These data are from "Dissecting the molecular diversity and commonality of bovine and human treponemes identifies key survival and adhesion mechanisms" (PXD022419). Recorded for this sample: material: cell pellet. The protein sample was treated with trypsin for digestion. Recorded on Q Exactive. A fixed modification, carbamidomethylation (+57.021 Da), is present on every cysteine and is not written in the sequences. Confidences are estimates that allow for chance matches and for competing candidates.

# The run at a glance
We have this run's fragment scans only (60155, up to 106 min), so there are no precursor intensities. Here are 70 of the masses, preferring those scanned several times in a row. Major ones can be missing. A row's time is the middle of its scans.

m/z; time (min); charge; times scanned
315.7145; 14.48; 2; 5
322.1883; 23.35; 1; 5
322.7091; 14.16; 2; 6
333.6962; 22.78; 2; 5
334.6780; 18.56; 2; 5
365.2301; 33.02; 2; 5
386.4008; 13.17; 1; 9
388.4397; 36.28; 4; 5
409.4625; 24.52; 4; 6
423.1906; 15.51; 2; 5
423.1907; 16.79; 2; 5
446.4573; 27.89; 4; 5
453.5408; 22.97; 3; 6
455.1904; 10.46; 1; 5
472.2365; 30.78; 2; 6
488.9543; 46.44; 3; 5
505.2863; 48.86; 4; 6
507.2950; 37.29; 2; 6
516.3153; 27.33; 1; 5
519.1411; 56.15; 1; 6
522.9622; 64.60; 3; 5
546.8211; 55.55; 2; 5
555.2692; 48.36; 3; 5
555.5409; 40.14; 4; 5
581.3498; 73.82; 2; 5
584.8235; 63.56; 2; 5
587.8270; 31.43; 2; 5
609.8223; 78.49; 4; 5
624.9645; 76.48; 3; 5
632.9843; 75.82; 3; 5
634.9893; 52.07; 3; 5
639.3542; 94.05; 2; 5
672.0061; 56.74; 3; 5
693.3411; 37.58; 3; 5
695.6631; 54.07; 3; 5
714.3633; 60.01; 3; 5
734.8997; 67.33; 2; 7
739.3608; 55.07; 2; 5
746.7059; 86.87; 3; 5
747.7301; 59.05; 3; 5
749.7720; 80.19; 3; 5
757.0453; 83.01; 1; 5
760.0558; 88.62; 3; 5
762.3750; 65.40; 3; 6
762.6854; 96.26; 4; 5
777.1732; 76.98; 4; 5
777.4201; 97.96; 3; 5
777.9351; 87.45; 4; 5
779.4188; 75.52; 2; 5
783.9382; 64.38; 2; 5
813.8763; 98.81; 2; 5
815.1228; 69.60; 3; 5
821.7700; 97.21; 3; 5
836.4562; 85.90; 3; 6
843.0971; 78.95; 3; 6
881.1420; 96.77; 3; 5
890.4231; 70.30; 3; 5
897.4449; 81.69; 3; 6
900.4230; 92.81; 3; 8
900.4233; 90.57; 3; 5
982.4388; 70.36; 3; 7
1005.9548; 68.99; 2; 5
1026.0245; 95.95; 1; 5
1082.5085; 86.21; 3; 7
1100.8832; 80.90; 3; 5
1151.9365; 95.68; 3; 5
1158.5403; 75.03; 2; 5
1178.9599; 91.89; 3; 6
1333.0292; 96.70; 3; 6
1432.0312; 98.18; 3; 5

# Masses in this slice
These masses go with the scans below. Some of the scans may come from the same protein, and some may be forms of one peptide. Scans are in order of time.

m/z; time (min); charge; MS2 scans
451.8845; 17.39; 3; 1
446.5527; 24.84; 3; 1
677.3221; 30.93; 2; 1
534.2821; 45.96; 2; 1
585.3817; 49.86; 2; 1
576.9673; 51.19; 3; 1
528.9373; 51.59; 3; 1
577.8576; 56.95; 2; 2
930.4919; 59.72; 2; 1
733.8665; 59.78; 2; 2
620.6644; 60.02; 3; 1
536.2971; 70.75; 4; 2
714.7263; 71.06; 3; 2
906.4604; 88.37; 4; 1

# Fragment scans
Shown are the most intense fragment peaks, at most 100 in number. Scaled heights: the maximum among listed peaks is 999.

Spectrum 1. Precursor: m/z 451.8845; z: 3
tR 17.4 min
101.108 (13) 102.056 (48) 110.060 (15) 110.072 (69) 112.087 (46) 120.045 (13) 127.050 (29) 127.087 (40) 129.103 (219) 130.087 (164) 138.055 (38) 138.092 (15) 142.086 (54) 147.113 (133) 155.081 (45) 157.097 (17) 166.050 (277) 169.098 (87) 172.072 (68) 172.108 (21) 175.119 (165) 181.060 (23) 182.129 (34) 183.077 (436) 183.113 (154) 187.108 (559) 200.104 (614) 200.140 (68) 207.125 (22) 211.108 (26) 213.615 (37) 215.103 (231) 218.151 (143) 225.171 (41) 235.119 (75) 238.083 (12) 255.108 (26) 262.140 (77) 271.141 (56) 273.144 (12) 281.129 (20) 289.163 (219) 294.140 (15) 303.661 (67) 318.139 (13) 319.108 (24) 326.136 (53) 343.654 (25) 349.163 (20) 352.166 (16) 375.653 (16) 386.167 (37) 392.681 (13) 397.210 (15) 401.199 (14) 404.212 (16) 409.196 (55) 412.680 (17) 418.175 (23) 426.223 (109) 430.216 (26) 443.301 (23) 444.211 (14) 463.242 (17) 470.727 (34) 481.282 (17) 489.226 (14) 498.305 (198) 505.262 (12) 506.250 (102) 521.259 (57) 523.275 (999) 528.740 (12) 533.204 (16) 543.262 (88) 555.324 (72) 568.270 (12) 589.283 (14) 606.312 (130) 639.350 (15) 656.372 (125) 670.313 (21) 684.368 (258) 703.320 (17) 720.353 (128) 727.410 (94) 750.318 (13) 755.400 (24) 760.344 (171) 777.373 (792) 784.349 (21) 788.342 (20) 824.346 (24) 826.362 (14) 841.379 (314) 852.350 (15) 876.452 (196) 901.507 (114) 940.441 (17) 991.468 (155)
Potential peptides: {"AQVDVGNM(ox)PHNR": "confident"}
Assigned peaks: 175.119 y1, 289.163 y2, 426.223 y3, 213.615 y3^2+, 523.275 y4, 262.140 y4^2+, 670.313 y5, 784.349 y6, 392.681 y6^2+, 841.379 y7, 940.441 y8, 470.727 y8^2+, 200.104 b2, 409.196 y3-NH3, 505.262 y4-H2O, 506.250 y4-NH3, 606.312 y5-CH4SO, 720.353 y6-CH4SO, 777.373 y7-CH4SO, 824.346 y7-NH3, 412.680 y7-NH3^2+, 876.452 y8-CH4SO, 991.468 y9-CH4SO, 183.077 b2-NH3, 172.108 a2, 271.141 internal-VGN, 319.108 internal-GNM(ox), 349.163 internal-PHN, 386.167 internal-DVGN, 418.175 internal-VGNM(ox), 110.072 imm H, 112.087 imm R-NH3
Likely co-fragmented peptide: RIIDGEAK, charge 2, m/z 451.26; its peaks: 147.113 y1, 218.151 y2, 404.212 y4, 498.305 b4, 555.324 b5, 684.368 b6

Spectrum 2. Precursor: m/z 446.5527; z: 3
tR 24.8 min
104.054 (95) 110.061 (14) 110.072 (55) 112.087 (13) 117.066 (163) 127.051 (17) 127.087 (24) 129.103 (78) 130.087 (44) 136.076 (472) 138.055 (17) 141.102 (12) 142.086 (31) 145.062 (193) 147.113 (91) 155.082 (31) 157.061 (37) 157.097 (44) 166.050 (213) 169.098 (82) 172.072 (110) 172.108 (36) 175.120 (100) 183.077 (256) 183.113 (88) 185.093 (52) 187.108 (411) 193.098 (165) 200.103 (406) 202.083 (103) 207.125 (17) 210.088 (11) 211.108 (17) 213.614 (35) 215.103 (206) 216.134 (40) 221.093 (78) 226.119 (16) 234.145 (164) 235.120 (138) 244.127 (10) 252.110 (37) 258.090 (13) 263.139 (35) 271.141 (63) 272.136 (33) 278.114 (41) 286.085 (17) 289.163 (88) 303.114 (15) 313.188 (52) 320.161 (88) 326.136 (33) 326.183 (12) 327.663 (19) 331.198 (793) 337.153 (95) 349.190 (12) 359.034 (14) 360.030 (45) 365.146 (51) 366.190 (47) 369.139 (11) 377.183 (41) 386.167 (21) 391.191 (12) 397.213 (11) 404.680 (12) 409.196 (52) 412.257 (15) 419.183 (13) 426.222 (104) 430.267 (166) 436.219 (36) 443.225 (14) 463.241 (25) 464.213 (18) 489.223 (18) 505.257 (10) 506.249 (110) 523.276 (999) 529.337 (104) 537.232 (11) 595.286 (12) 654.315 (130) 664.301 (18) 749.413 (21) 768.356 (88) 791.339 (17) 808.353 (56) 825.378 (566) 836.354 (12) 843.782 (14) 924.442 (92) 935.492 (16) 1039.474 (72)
Compared with scan 1, the neutral mass is about 16.00 Da lighter. The peaks in common include scan 1's b2, y1, y2, y3, y3^2+ and y4. Moved by the same mass: scan 1's y5 to 654.315, y6 to 768.356, y7 to 825.378, y8 to 924.442.
Potential peptides: {"AQVDVGNMPHNR": "confident"}
Assigned peaks: 175.120 y1, 289.163 y2, 426.222 y3, 213.614 y3^2+, 523.276 y4, 654.315 y5, 327.663 y5^2+, 768.356 y6, 825.378 y7, 924.442 y8, 1039.474 y9, 200.103 b2, 272.136 y2-NH3, 409.196 y3-NH3, 506.249 y4-NH3, 808.353 y7-NH3, 404.680 y7-NH3^2+, 183.077 b2-NH3, 172.108 a2, 271.141 internal-VGN, 303.114 internal-GNM, 386.167 internal-DVGN, 104.054 imm M, 110.072 imm H, 112.087 imm R-NH3
Likely co-fragmented peptide: SGGYVVPSK, charge 2, m/z 447.24; its peaks: 145.062 b2, 147.113 y1, 202.083 b3, 234.145 y2, 331.198 y3, 365.146 b4, 430.267 y4, 464.213 b5, 529.337 y5

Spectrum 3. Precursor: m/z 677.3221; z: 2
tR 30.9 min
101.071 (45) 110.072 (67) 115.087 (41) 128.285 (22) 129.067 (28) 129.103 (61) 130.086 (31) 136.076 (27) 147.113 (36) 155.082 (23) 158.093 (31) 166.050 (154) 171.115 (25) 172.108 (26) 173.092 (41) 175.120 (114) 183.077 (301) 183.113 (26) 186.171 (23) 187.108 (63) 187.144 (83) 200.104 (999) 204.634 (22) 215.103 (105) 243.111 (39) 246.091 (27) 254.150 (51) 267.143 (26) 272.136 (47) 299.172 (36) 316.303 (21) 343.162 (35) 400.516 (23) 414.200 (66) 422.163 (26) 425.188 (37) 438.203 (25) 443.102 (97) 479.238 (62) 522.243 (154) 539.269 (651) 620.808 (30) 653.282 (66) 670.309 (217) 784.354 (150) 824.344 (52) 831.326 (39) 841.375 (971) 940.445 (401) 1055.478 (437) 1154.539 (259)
Same neutral mass as scan 1, in a different charge state, but 14 min later. A modification may sit on another residue here, which would move the fragments between the two sites. The peaks in common include that scan's b2, y1, y5, y6, y7 and y8.
Potential peptides: {"AQVDVGNMPH(ox)NR": "probable", "AQVDVGNM(ox)PHNR": "unlikely", "AQVDVGNMP(ox)HNR": "unlikely"}
The peaks do not settle the modification site.
Assigned peaks, assuming the first: 175.120 y1, 539.269 y4, 670.309 y5, 784.354 y6, 841.375 y7, 940.445 y8, 1055.478 y9, 1154.539 y10, 200.104 b2, 299.172 b3, 414.200 b4, 158.093 y1-NH3, 272.136 y2-NH3, 425.188 y3-NH3, 522.243 y4-NH3, 653.282 y5-NH3, 824.344 y7-NH3, 183.077 b2-NH3, 172.108 a2, 187.108 internal-VD-CO, 215.103 internal-VD, 246.091 internal-NM, 343.162 internal-QVD, 101.071 imm Q, 110.072 imm H

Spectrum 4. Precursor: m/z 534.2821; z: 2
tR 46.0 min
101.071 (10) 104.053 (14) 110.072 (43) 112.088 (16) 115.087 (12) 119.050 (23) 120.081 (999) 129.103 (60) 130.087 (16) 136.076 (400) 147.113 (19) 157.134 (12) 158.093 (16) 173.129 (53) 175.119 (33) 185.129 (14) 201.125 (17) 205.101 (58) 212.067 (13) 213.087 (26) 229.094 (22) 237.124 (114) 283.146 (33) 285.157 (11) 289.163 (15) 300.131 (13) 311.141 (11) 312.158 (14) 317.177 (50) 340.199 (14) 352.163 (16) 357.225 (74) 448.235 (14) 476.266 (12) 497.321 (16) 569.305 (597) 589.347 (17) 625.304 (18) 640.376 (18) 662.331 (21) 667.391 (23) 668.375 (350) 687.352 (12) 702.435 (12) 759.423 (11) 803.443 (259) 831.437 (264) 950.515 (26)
Potential peptides: {"TVRPDVYFA": "probable"}
Assigned peaks: 237.124 y2, 201.125 b2, 357.225 b3, 569.305 b5, 285.157 b5^2+, 668.375 b6, 831.437 b7, 340.199 b3-NH3, 173.129 a2, 640.376 a6, 803.443 a7, 213.087 internal-PD, 283.146 internal-YF-CO, 311.141 internal-YF, 312.158 internal-PDV, 112.088 imm R-NH3, 120.081 imm F, 136.076 imm Y

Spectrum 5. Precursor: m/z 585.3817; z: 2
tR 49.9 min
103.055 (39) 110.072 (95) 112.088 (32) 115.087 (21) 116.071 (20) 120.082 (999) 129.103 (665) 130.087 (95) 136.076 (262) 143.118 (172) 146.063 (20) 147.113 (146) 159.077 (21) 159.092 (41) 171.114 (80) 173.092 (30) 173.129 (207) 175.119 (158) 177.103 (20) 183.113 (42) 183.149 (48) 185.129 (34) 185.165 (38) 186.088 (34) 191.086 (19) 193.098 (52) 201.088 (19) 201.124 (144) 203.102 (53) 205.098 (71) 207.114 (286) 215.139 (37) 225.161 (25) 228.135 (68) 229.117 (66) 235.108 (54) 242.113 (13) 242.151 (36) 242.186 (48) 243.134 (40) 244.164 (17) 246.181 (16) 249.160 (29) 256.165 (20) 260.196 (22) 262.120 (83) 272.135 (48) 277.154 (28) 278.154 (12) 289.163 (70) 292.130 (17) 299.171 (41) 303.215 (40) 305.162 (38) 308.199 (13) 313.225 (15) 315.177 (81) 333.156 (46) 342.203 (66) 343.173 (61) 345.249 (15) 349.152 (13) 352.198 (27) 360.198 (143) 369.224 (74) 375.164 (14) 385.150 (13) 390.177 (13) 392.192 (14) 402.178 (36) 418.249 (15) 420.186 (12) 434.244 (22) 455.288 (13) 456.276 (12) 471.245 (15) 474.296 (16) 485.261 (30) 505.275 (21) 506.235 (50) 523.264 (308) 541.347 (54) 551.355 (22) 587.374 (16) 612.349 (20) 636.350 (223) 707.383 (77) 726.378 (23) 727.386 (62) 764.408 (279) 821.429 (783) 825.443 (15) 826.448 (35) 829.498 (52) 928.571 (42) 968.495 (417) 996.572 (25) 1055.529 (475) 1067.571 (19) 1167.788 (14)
Potential peptides: {"LKVEILEVVK": "probable"}
Assigned peaks: 147.113 y1, 246.181 y2, 345.249 y3, 474.296 y4, 587.374 y5, 829.498 y7, 928.571 y8, 242.186 b2, 129.103 y1-H2O, 130.087 y1-NH3, 456.276 y4-H2O, 225.161 b2-NH3
Likely co-fragmented peptide: ISFGGALYAGGR, charge 2, m/z 584.81; its peaks: 175.119 y1, 201.124 b2, 289.163 y3, 360.198 y4, 523.264 y5, 636.350 y6, 707.383 y7, 764.408 y8, 821.429 y9, 968.495 y10, 1055.529 y11

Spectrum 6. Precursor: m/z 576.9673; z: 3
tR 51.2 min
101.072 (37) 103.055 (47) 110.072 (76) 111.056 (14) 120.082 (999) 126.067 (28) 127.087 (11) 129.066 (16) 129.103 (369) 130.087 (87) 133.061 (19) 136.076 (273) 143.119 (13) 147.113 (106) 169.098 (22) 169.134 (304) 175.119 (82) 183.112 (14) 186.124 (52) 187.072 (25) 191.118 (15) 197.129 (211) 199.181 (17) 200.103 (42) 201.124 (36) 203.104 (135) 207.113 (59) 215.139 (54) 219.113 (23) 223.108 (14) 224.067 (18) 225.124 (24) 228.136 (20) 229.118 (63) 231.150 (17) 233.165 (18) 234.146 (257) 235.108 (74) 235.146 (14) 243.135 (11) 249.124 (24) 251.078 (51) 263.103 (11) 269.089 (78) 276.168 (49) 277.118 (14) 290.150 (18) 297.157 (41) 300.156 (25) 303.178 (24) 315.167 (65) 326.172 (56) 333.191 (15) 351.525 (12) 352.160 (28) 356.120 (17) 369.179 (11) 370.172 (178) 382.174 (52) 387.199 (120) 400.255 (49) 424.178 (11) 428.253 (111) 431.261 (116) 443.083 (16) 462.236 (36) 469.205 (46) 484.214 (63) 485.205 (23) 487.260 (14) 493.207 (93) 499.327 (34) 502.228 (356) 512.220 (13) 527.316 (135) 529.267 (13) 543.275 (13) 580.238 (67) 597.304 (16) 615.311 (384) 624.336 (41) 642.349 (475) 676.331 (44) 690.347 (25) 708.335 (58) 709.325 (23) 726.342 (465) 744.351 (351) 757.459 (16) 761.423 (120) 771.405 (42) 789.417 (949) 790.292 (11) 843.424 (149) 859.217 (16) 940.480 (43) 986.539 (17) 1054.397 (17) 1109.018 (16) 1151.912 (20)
Potential peptides: {"KGEIVDFPVEIDH(ox)SK": "probable"}
Assigned peaks: 147.113 y1, 234.146 y2, 387.199 y3, 502.228 y4, 615.311 y5, 744.351 y6, 843.424 y7, 940.480 y8, 186.124 b2, 315.167 b3, 428.253 b4, 527.316 b5, 642.349 b6, 789.417 b7, 129.103 y1-H2O, 130.087 y1-NH3, 370.172 y3-NH3, 484.214 y4-H2O, 485.205 y4-NH3, 597.304 y5-H2O, 726.342 y6-H2O, 169.098 b2-NH3, 297.157 b3-H2O, 624.336 b6-H2O, 771.405 b7-H2O, 400.255 a4, 499.327 a5, 761.423 a7, 169.134 internal-PV-CO, 187.072 internal-GE, 197.129 internal-PV, 201.124 internal-VE-CO, 215.139 internal-EI-CO, 225.124 internal-EI-H2O, 229.118 internal-VE, 235.108 internal-DF-CO, 243.135 internal-EI, 263.103 internal-DF, 269.089 internal-DH(ox), 300.156 internal-GEI, 326.172 internal-PVE, 356.120 internal-DH(ox)S, 382.174 internal-IDH(ox), 469.205 internal-IDH(ox)S, 110.072 imm H, 120.082 imm F

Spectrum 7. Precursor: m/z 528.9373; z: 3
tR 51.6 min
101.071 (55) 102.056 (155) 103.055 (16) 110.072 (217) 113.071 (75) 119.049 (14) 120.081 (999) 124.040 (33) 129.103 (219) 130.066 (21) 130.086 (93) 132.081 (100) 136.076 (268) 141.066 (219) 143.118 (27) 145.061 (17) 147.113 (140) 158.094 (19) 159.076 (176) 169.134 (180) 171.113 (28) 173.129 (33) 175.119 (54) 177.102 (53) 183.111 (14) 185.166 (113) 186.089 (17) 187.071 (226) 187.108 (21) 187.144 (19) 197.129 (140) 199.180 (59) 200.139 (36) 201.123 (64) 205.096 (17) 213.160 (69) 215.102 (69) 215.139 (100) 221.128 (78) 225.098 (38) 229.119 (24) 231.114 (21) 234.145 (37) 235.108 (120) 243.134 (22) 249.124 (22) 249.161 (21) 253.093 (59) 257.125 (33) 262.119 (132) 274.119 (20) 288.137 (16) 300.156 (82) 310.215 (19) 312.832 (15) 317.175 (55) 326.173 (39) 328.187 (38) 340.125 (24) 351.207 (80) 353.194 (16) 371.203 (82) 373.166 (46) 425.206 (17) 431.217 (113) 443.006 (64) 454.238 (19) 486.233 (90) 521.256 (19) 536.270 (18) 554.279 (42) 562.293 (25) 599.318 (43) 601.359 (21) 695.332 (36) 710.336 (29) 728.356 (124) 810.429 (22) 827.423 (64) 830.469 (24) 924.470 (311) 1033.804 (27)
Potential peptides: {"GEIVDFPVEIDHSK": "confident"}
Assigned peaks: 147.113 y1, 234.145 y2, 371.203 y3, 486.233 y4, 599.318 y5, 728.356 y6, 827.423 y7, 924.470 y8, 536.270 y9^2+, 187.071 b2, 300.156 b3, 129.103 y1-H2O, 130.086 y1-NH3, 353.194 y3-H2O, 177.102 y3-H2O^2+, 235.108 y4-NH3^2+, 710.336 y6-H2O, 454.238 y8-NH3^2+, 159.076 a2, 169.134 internal-PV-CO, 185.166 internal-IV-CO, 187.108 internal-VD-CO, 197.129 internal-PV, 201.123 internal-VE-CO, 213.160 internal-IV, 215.102 internal-VD, 215.139 internal-EI-CO, 225.098 internal-HS, 229.119 internal-VE, 243.134 internal-EI, 253.093 internal-DH, 326.173 internal-PVE, 328.187 internal-IVD, 340.125 internal-DHS, 554.279 internal-PVEID, 102.056 imm E, 110.072 imm H, 120.081 imm F

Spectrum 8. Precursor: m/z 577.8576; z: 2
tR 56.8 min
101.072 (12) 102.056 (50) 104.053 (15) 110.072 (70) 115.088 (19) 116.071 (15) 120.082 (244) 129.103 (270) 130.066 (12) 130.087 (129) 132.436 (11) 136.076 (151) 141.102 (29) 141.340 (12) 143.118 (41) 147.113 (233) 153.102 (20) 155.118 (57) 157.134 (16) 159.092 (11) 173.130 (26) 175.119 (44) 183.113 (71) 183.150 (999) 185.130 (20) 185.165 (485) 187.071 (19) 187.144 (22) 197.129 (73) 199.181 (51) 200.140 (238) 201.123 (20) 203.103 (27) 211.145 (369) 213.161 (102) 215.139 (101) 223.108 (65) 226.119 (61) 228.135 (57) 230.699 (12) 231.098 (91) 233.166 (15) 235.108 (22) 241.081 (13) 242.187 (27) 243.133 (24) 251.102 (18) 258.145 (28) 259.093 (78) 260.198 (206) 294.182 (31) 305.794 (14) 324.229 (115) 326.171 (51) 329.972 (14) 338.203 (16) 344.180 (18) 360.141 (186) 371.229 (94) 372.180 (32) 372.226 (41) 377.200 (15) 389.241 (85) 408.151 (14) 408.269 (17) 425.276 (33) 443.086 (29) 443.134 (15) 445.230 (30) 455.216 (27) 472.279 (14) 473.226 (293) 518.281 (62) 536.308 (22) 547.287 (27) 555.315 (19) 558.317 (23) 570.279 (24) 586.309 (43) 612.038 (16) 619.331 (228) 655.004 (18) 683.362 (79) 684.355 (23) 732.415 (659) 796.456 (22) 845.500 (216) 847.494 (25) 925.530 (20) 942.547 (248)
Potential peptides: {"VLPILTEEIK": "confident"}
Assigned peaks: 147.113 y1, 260.198 y2, 389.241 y3, 518.281 y4, 619.331 y5, 732.415 y6, 845.500 y7, 942.547 y8, 213.161 b2, 129.103 y1-H2O, 130.087 y1-NH3, 242.187 y2-H2O, 371.229 y3-H2O, 925.530 y8-NH3, 185.165 a2, 324.229 internal-LPI, 326.171 internal-LTE-H2O, 344.180 internal-LTE, 360.141 internal-TEE, 372.180 internal-EEI, 425.276 internal-PILT, 473.226 internal-LTEE, 683.362 internal-PILTEE, 102.056 imm E

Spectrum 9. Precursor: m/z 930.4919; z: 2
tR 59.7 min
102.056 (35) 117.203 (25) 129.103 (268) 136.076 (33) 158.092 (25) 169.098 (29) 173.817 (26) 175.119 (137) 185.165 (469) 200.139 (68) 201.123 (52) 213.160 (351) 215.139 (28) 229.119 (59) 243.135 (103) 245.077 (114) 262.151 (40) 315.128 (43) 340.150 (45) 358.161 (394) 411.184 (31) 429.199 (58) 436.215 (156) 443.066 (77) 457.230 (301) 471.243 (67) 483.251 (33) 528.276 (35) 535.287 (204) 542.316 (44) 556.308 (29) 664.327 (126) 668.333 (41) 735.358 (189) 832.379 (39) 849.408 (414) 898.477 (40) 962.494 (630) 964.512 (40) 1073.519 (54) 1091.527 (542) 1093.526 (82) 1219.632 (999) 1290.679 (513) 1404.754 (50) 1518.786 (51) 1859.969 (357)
Potential peptides: {"VLEDLAKEINAEVSSSR": "confident"}
Assigned peaks: 175.119 y1, 262.151 y2, 436.215 y4, 535.287 y5, 664.327 y6, 735.358 y7, 849.408 y8, 962.494 y9, 1091.527 y10, 1219.632 y11, 1290.679 y12, 1518.786 y14, 213.160 b2, 457.230 b4, 898.477 b8, 158.092 y1-NH3, 832.379 y8-NH3, 1073.519 y10-H2O, 185.165 a2, 1859.969 prec, 200.139 internal-AK, 201.123 internal-DL-CO, 215.139 internal-LE-CO, 229.119 internal-DL, 243.135 internal-LE, 245.077 internal-ED, 315.128 internal-NAE, 340.150 internal-LED-H2O, 358.161 internal-LED, 429.199 internal-EDLA, 471.243 internal-LEDL, 102.056 imm E

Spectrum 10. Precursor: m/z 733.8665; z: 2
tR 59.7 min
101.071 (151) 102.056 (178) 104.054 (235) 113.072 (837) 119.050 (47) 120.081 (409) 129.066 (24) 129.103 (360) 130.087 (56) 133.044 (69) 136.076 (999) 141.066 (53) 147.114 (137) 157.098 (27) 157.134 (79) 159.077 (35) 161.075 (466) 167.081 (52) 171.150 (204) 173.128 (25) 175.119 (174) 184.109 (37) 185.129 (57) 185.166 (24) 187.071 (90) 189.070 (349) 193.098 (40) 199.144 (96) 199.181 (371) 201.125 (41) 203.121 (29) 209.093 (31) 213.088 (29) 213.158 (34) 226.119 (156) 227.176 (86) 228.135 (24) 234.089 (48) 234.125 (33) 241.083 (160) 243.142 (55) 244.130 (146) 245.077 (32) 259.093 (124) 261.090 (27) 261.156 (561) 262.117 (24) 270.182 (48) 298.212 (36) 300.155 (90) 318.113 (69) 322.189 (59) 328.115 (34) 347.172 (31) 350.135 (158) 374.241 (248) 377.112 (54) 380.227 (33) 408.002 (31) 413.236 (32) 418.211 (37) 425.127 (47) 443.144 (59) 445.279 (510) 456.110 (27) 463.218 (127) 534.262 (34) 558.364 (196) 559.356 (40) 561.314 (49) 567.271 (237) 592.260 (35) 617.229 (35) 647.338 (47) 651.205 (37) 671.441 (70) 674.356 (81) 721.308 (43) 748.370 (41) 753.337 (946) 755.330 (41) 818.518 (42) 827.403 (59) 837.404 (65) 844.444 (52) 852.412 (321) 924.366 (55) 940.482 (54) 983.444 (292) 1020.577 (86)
Potential peptides: {"GMEESDFIIAINK": "confident"}
Assigned peaks: 147.114 y1, 261.156 y2, 374.241 y3, 445.279 y4, 558.364 y5, 671.441 y6, 818.518 y7, 1020.577 y9, 189.070 b2, 318.113 b3, 129.103 y1-H2O, 130.087 y1-NH3, 244.130 y2-NH3, 161.075 a2, 298.212 internal-IIA, 350.135 internal-SDF, 463.218 internal-SDFI, 102.056 imm E, 104.054 imm M, 120.081 imm F

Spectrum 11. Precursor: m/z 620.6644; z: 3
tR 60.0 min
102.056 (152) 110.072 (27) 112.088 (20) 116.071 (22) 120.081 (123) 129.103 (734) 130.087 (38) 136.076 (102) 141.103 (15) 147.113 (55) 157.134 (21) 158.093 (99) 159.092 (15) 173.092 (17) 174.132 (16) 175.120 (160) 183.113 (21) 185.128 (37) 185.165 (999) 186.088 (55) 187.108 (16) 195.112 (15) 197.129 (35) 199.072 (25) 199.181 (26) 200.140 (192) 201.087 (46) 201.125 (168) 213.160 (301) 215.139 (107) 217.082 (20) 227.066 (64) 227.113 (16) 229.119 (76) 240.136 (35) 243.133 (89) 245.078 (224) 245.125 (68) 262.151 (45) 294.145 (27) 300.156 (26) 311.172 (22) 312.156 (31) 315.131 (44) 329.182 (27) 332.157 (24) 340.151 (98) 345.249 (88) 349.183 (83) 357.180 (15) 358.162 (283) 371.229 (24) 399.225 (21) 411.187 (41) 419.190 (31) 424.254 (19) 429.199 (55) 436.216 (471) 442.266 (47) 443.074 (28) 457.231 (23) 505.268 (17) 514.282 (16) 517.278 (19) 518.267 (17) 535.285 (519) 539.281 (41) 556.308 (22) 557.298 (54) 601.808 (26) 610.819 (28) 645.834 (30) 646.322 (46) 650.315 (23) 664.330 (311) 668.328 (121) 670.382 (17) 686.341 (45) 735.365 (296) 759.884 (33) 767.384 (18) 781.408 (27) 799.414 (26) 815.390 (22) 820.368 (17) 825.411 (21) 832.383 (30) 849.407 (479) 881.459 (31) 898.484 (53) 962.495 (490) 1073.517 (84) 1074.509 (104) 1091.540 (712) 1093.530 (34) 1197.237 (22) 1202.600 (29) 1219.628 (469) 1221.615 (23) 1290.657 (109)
Same neutral mass as scan 9, in a different charge state and at about the same time. Recurring here: that scan's y5, y6, y7, y8, y9, y10, y11 and y12.
Potential peptides: {"VLEDLAKEINAEVSSSR": "confident"}
Assigned peaks: 175.120 y1, 262.151 y2, 349.183 y3, 436.216 y4, 535.285 y5, 664.330 y6, 735.365 y7, 849.407 y8, 962.495 y9, 1091.540 y10, 1219.628 y11, 1290.657 y12, 645.834 y12^2+, 759.884 y14^2+, 213.160 b2, 457.231 b4, 898.484 b8, 158.093 y1-NH3, 245.125 y2-NH3, 332.157 y3-NH3, 419.190 y4-NH3, 517.278 y5-H2O, 646.322 y6-H2O, 832.383 y8-NH3, 1073.517 y10-H2O, 1074.509 y10-NH3, 1202.600 y11-NH3, 601.808 y11-NH3^2+, 881.459 b8-NH3, 185.165 a2, 157.134 internal-LA-CO, 173.092 internal-AE-CO, 185.128 internal-LA, 186.088 internal-NA, 187.108 internal-VS, 200.140 internal-AK, 201.087 internal-AE, 201.125 internal-DL-CO, 215.139 internal-LE-CO, 217.082 internal-ED-CO, 227.066 internal-ED-H2O, 229.119 internal-DL, 243.133 internal-LE, 245.078 internal-ED, 300.156 internal-DLA, 311.172 internal-AKE-H2O, 315.131 internal-NAE, 329.182 internal-AKE, 340.151 internal-LED-H2O, 357.180 internal-EIN, 358.162 internal-LED, 371.229 internal-KEI, 429.199 internal-EDLA, 442.266 internal-LAKE, 102.056 imm E, 112.088 imm R-NH3

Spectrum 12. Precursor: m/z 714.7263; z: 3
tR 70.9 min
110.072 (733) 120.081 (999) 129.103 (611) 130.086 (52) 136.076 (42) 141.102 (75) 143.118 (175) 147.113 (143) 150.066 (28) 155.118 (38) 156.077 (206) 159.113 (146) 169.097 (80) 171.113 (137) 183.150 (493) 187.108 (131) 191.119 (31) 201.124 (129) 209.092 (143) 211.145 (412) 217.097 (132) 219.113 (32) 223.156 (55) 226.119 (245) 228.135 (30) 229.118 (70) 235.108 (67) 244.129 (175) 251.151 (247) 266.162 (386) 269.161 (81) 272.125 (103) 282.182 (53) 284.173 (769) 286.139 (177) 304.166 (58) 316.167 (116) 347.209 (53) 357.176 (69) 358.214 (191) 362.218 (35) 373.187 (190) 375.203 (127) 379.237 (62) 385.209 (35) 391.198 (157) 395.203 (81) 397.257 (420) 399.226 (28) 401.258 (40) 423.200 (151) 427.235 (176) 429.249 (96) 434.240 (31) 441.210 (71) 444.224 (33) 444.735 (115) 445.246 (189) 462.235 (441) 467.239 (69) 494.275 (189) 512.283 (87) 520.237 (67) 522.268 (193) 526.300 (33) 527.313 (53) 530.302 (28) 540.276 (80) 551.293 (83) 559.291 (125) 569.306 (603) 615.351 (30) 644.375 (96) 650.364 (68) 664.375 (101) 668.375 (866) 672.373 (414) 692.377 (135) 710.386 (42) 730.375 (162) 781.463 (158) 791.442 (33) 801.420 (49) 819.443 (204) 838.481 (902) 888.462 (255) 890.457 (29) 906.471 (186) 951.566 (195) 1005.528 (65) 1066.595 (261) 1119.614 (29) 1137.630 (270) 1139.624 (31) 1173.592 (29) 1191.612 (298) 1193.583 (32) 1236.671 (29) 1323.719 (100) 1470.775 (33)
Potential peptides: {"DKFAPIFSVADLGIVGDLHK": "confident"}
Assigned peaks: 147.113 y1, 284.173 y2, 397.257 y3, 512.283 y4, 569.306 y5, 668.375 y6, 781.463 y7, 838.481 y8, 951.566 y9, 1066.595 y10, 1137.630 y11, 1323.719 y13, 244.129 b2, 391.198 b3, 462.235 b4, 559.291 b5, 672.373 b6, 819.443 b7, 906.471 b8, 1191.612 b11, 129.103 y1-H2O, 130.086 y1-NH3, 266.162 y2-H2O, 494.275 y4-H2O, 551.293 y5-H2O, 650.364 y6-H2O, 1119.614 y11-H2O, 226.119 b2-H2O, 373.187 b3-H2O, 444.224 b4-H2O, 888.462 b8-H2O, 444.735 b8-H2O^2+, 1173.592 b11-H2O, 434.240 a4, 644.375 a6, 791.442 a7, 141.102 internal-AP-CO, 143.118 internal-VA-CO, 159.113 internal-SV-CO, 169.097 internal-AP, 171.113 internal-VA, 183.150 internal-PI-CO, 187.108 internal-SV, 191.119 internal-FA-CO, 201.124 internal-DL-CO, 211.145 internal-PI, 217.097 internal-FS-H2O, 219.113 internal-FA, 223.156 internal-LH-CO, 229.118 internal-DL, 235.108 internal-FS, 251.151 internal-LH, 272.125 internal-VGD, 282.182 internal-API, 286.139 internal-VAD, 316.167 internal-FAP, 347.209 internal-KFA, 357.176 internal-ADLG, 358.214 internal-PIF, 385.209 internal-IVGD, 399.226 internal-VADL, 423.200 internal-GDLH, 429.249 internal-FAPI, 445.246 internal-PIFS, 615.351 internal-PIFSVA, 110.072 imm H, 120.081 imm F

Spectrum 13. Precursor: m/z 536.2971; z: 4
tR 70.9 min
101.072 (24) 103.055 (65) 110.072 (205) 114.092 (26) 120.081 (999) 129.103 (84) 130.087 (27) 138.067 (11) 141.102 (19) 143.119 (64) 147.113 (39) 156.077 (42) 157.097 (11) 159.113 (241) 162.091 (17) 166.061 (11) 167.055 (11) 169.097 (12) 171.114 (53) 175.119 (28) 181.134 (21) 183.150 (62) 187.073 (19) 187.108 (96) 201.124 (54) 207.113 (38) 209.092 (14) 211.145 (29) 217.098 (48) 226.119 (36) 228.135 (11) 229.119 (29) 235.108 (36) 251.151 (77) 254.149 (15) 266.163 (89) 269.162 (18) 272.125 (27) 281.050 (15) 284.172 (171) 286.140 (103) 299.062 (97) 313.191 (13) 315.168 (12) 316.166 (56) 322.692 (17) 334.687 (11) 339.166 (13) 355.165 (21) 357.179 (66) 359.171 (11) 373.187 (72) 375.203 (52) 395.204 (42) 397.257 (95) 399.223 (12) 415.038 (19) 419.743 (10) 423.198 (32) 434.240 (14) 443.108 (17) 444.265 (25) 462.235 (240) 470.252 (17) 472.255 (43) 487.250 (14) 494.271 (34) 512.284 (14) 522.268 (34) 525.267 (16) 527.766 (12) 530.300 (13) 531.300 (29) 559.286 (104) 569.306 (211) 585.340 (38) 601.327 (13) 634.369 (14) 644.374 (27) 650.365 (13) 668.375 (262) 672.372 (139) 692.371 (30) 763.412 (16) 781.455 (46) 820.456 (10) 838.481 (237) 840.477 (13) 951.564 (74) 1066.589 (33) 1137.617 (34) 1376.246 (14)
The same neutral mass as scan 12, at another charge and at about the same time. The peaks in common include that scan's y4, y5, y6, y7, y8, y9, y10 and y11.
Potential peptides: {"DKFAPIFSVADLGIVGDLHK": "confident"}
Assigned peaks: 147.113 y1, 284.172 y2, 397.257 y3, 512.284 y4, 569.306 y5, 668.375 y6, 334.687 y6^2+, 781.455 y7, 838.481 y8, 419.743 y8^2+, 951.564 y9, 1066.589 y10, 1137.617 y11, 462.235 b4, 559.286 b5, 672.372 b6, 129.103 y1-H2O, 130.087 y1-NH3, 266.163 y2-H2O, 494.271 y4-H2O, 650.365 y6-H2O, 226.119 b2-H2O, 373.187 b3-H2O, 434.240 a4, 644.374 a6, 141.102 internal-AP-CO, 143.119 internal-VA-CO, 157.097 internal-VG, 159.113 internal-SV-CO, 169.097 internal-AP, 171.114 internal-VA, 183.150 internal-PI-CO, 187.073 internal-AD, 187.108 internal-SV, 201.124 internal-DL-CO, 207.113 internal-FS-CO, 211.145 internal-PI, 217.098 internal-FS-H2O, 229.119 internal-DL, 235.108 internal-FS, 251.151 internal-LH, 272.125 internal-VGD, 286.140 internal-VAD, 316.166 internal-FAP, 357.179 internal-ADLG, 399.223 internal-VADL, 423.198 internal-GDLH, 110.072 imm H, 120.081 imm F

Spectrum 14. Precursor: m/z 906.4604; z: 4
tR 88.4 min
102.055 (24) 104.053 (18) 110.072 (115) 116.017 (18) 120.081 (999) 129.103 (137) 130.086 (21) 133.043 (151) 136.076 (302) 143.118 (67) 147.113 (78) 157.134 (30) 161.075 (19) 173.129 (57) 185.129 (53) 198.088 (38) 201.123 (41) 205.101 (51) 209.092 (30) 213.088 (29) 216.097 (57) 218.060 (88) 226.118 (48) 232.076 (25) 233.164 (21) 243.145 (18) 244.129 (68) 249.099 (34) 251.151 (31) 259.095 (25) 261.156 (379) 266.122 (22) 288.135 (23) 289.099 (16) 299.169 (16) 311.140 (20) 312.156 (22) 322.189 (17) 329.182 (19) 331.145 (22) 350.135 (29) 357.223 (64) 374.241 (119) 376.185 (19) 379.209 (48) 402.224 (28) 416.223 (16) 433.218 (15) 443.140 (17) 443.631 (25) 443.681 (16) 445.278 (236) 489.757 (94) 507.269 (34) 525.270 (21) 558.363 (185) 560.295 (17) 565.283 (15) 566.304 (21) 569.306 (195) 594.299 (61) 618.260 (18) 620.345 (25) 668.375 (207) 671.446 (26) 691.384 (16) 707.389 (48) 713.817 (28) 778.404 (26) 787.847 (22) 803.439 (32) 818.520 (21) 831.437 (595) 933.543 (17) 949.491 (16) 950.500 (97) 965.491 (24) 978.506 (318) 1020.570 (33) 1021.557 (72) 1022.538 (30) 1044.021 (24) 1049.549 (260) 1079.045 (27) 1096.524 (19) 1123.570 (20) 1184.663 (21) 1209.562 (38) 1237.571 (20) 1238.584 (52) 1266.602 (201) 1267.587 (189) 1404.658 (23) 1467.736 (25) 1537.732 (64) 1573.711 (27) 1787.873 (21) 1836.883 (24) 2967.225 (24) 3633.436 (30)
Compared with scan 10, the neutral mass is about 2156.09 Da heavier. The peaks in common include scan 10's y1, y2, y3, y4, y5, y6, y7 and y9.
Potential peptides: {"TVRPDVYFACGISGAIQHLAGMEESDFIIAINK": "confident"}
Assigned peaks: 147.113 y1, 261.156 y2, 374.241 y3, 445.278 y4, 558.363 y5, 671.446 y6, 818.520 y7, 933.543 y8, 1020.570 y9, 201.123 b2, 357.223 b3, 569.306 b5, 668.375 b6, 831.437 b7, 416.223 b7^2+, 978.506 b8, 489.757 b8^2+, 1049.549 b9, 525.270 b9^2+, 1209.562 b10, 1266.602 b11, 1079.045 b20^2+, 129.103 y1-H2O, 130.086 y1-NH3, 243.145 y2-H2O, 244.129 y2-NH3, 566.304 y10-H2O^2+, 949.491 y17-H2O^2+, 173.129 a2, 803.439 a7, 157.134 internal-AI-CO, 185.129 internal-AI, 198.088 internal-SGA-H2O, 213.088 internal-PD, 216.097 internal-SGA, 218.060 internal-CG, 232.076 internal-AC, 251.151 internal-HL, 259.095 internal-EE, 289.099 internal-ACG, 299.169 internal-AIN, 311.140 internal-YF, 312.156 internal-PDV, 322.189 internal-HLA, 329.182 internal-ISGA, 331.145 internal-CGI, 350.135 internal-SDF, 376.185 internal-DFI, 379.209 internal-IQH, 102.055 imm E, 104.053 imm M, 110.072 imm H, 120.081 imm F, 133.043 imm C(cam), 136.076 imm Y

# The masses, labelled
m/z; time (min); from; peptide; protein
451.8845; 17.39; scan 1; AQVDVGNM(ox)PHNR; etfA
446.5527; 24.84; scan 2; AQVDVGNMPHNR; etfA
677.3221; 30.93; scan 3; AQVDVGNMPH(ox)NR (site uncertain); etfA
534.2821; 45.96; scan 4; TVRPDVYFA; etfA
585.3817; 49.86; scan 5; LKVEILEVVK; etfA
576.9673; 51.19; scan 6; KGEIVDFPVEIDH(ox)SK; etfA
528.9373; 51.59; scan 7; GEIVDFPVEIDHSK; etfA
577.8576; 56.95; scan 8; VLPILTEEIK; etfA
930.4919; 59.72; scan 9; VLEDLAKEINAEVSSSR; etfA
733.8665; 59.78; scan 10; GMEESDFIIAINK; etfA
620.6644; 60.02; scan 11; VLEDLAKEINAEVSSSR; etfA
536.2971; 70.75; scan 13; DKFAPIFSVADLGIVGDLHK; etfA
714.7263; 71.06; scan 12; DKFAPIFSVADLGIVGDLHK; etfA
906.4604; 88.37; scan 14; TVRPDVYFACGISGAIQHLAGMEESDFIIAINK; etfA

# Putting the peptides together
- Scans 1, 2, 3, 4, 5, 6, 7, 8, 9, 10, 11, 12, 13 and 14: 10 peptides of Electron transfer flavoprotein subunit alpha (etfA, A0A0B7GWC8, Treponema phagedenis). These scans cover residues 178-202, 231-259 and 267-329 of its 335 residues.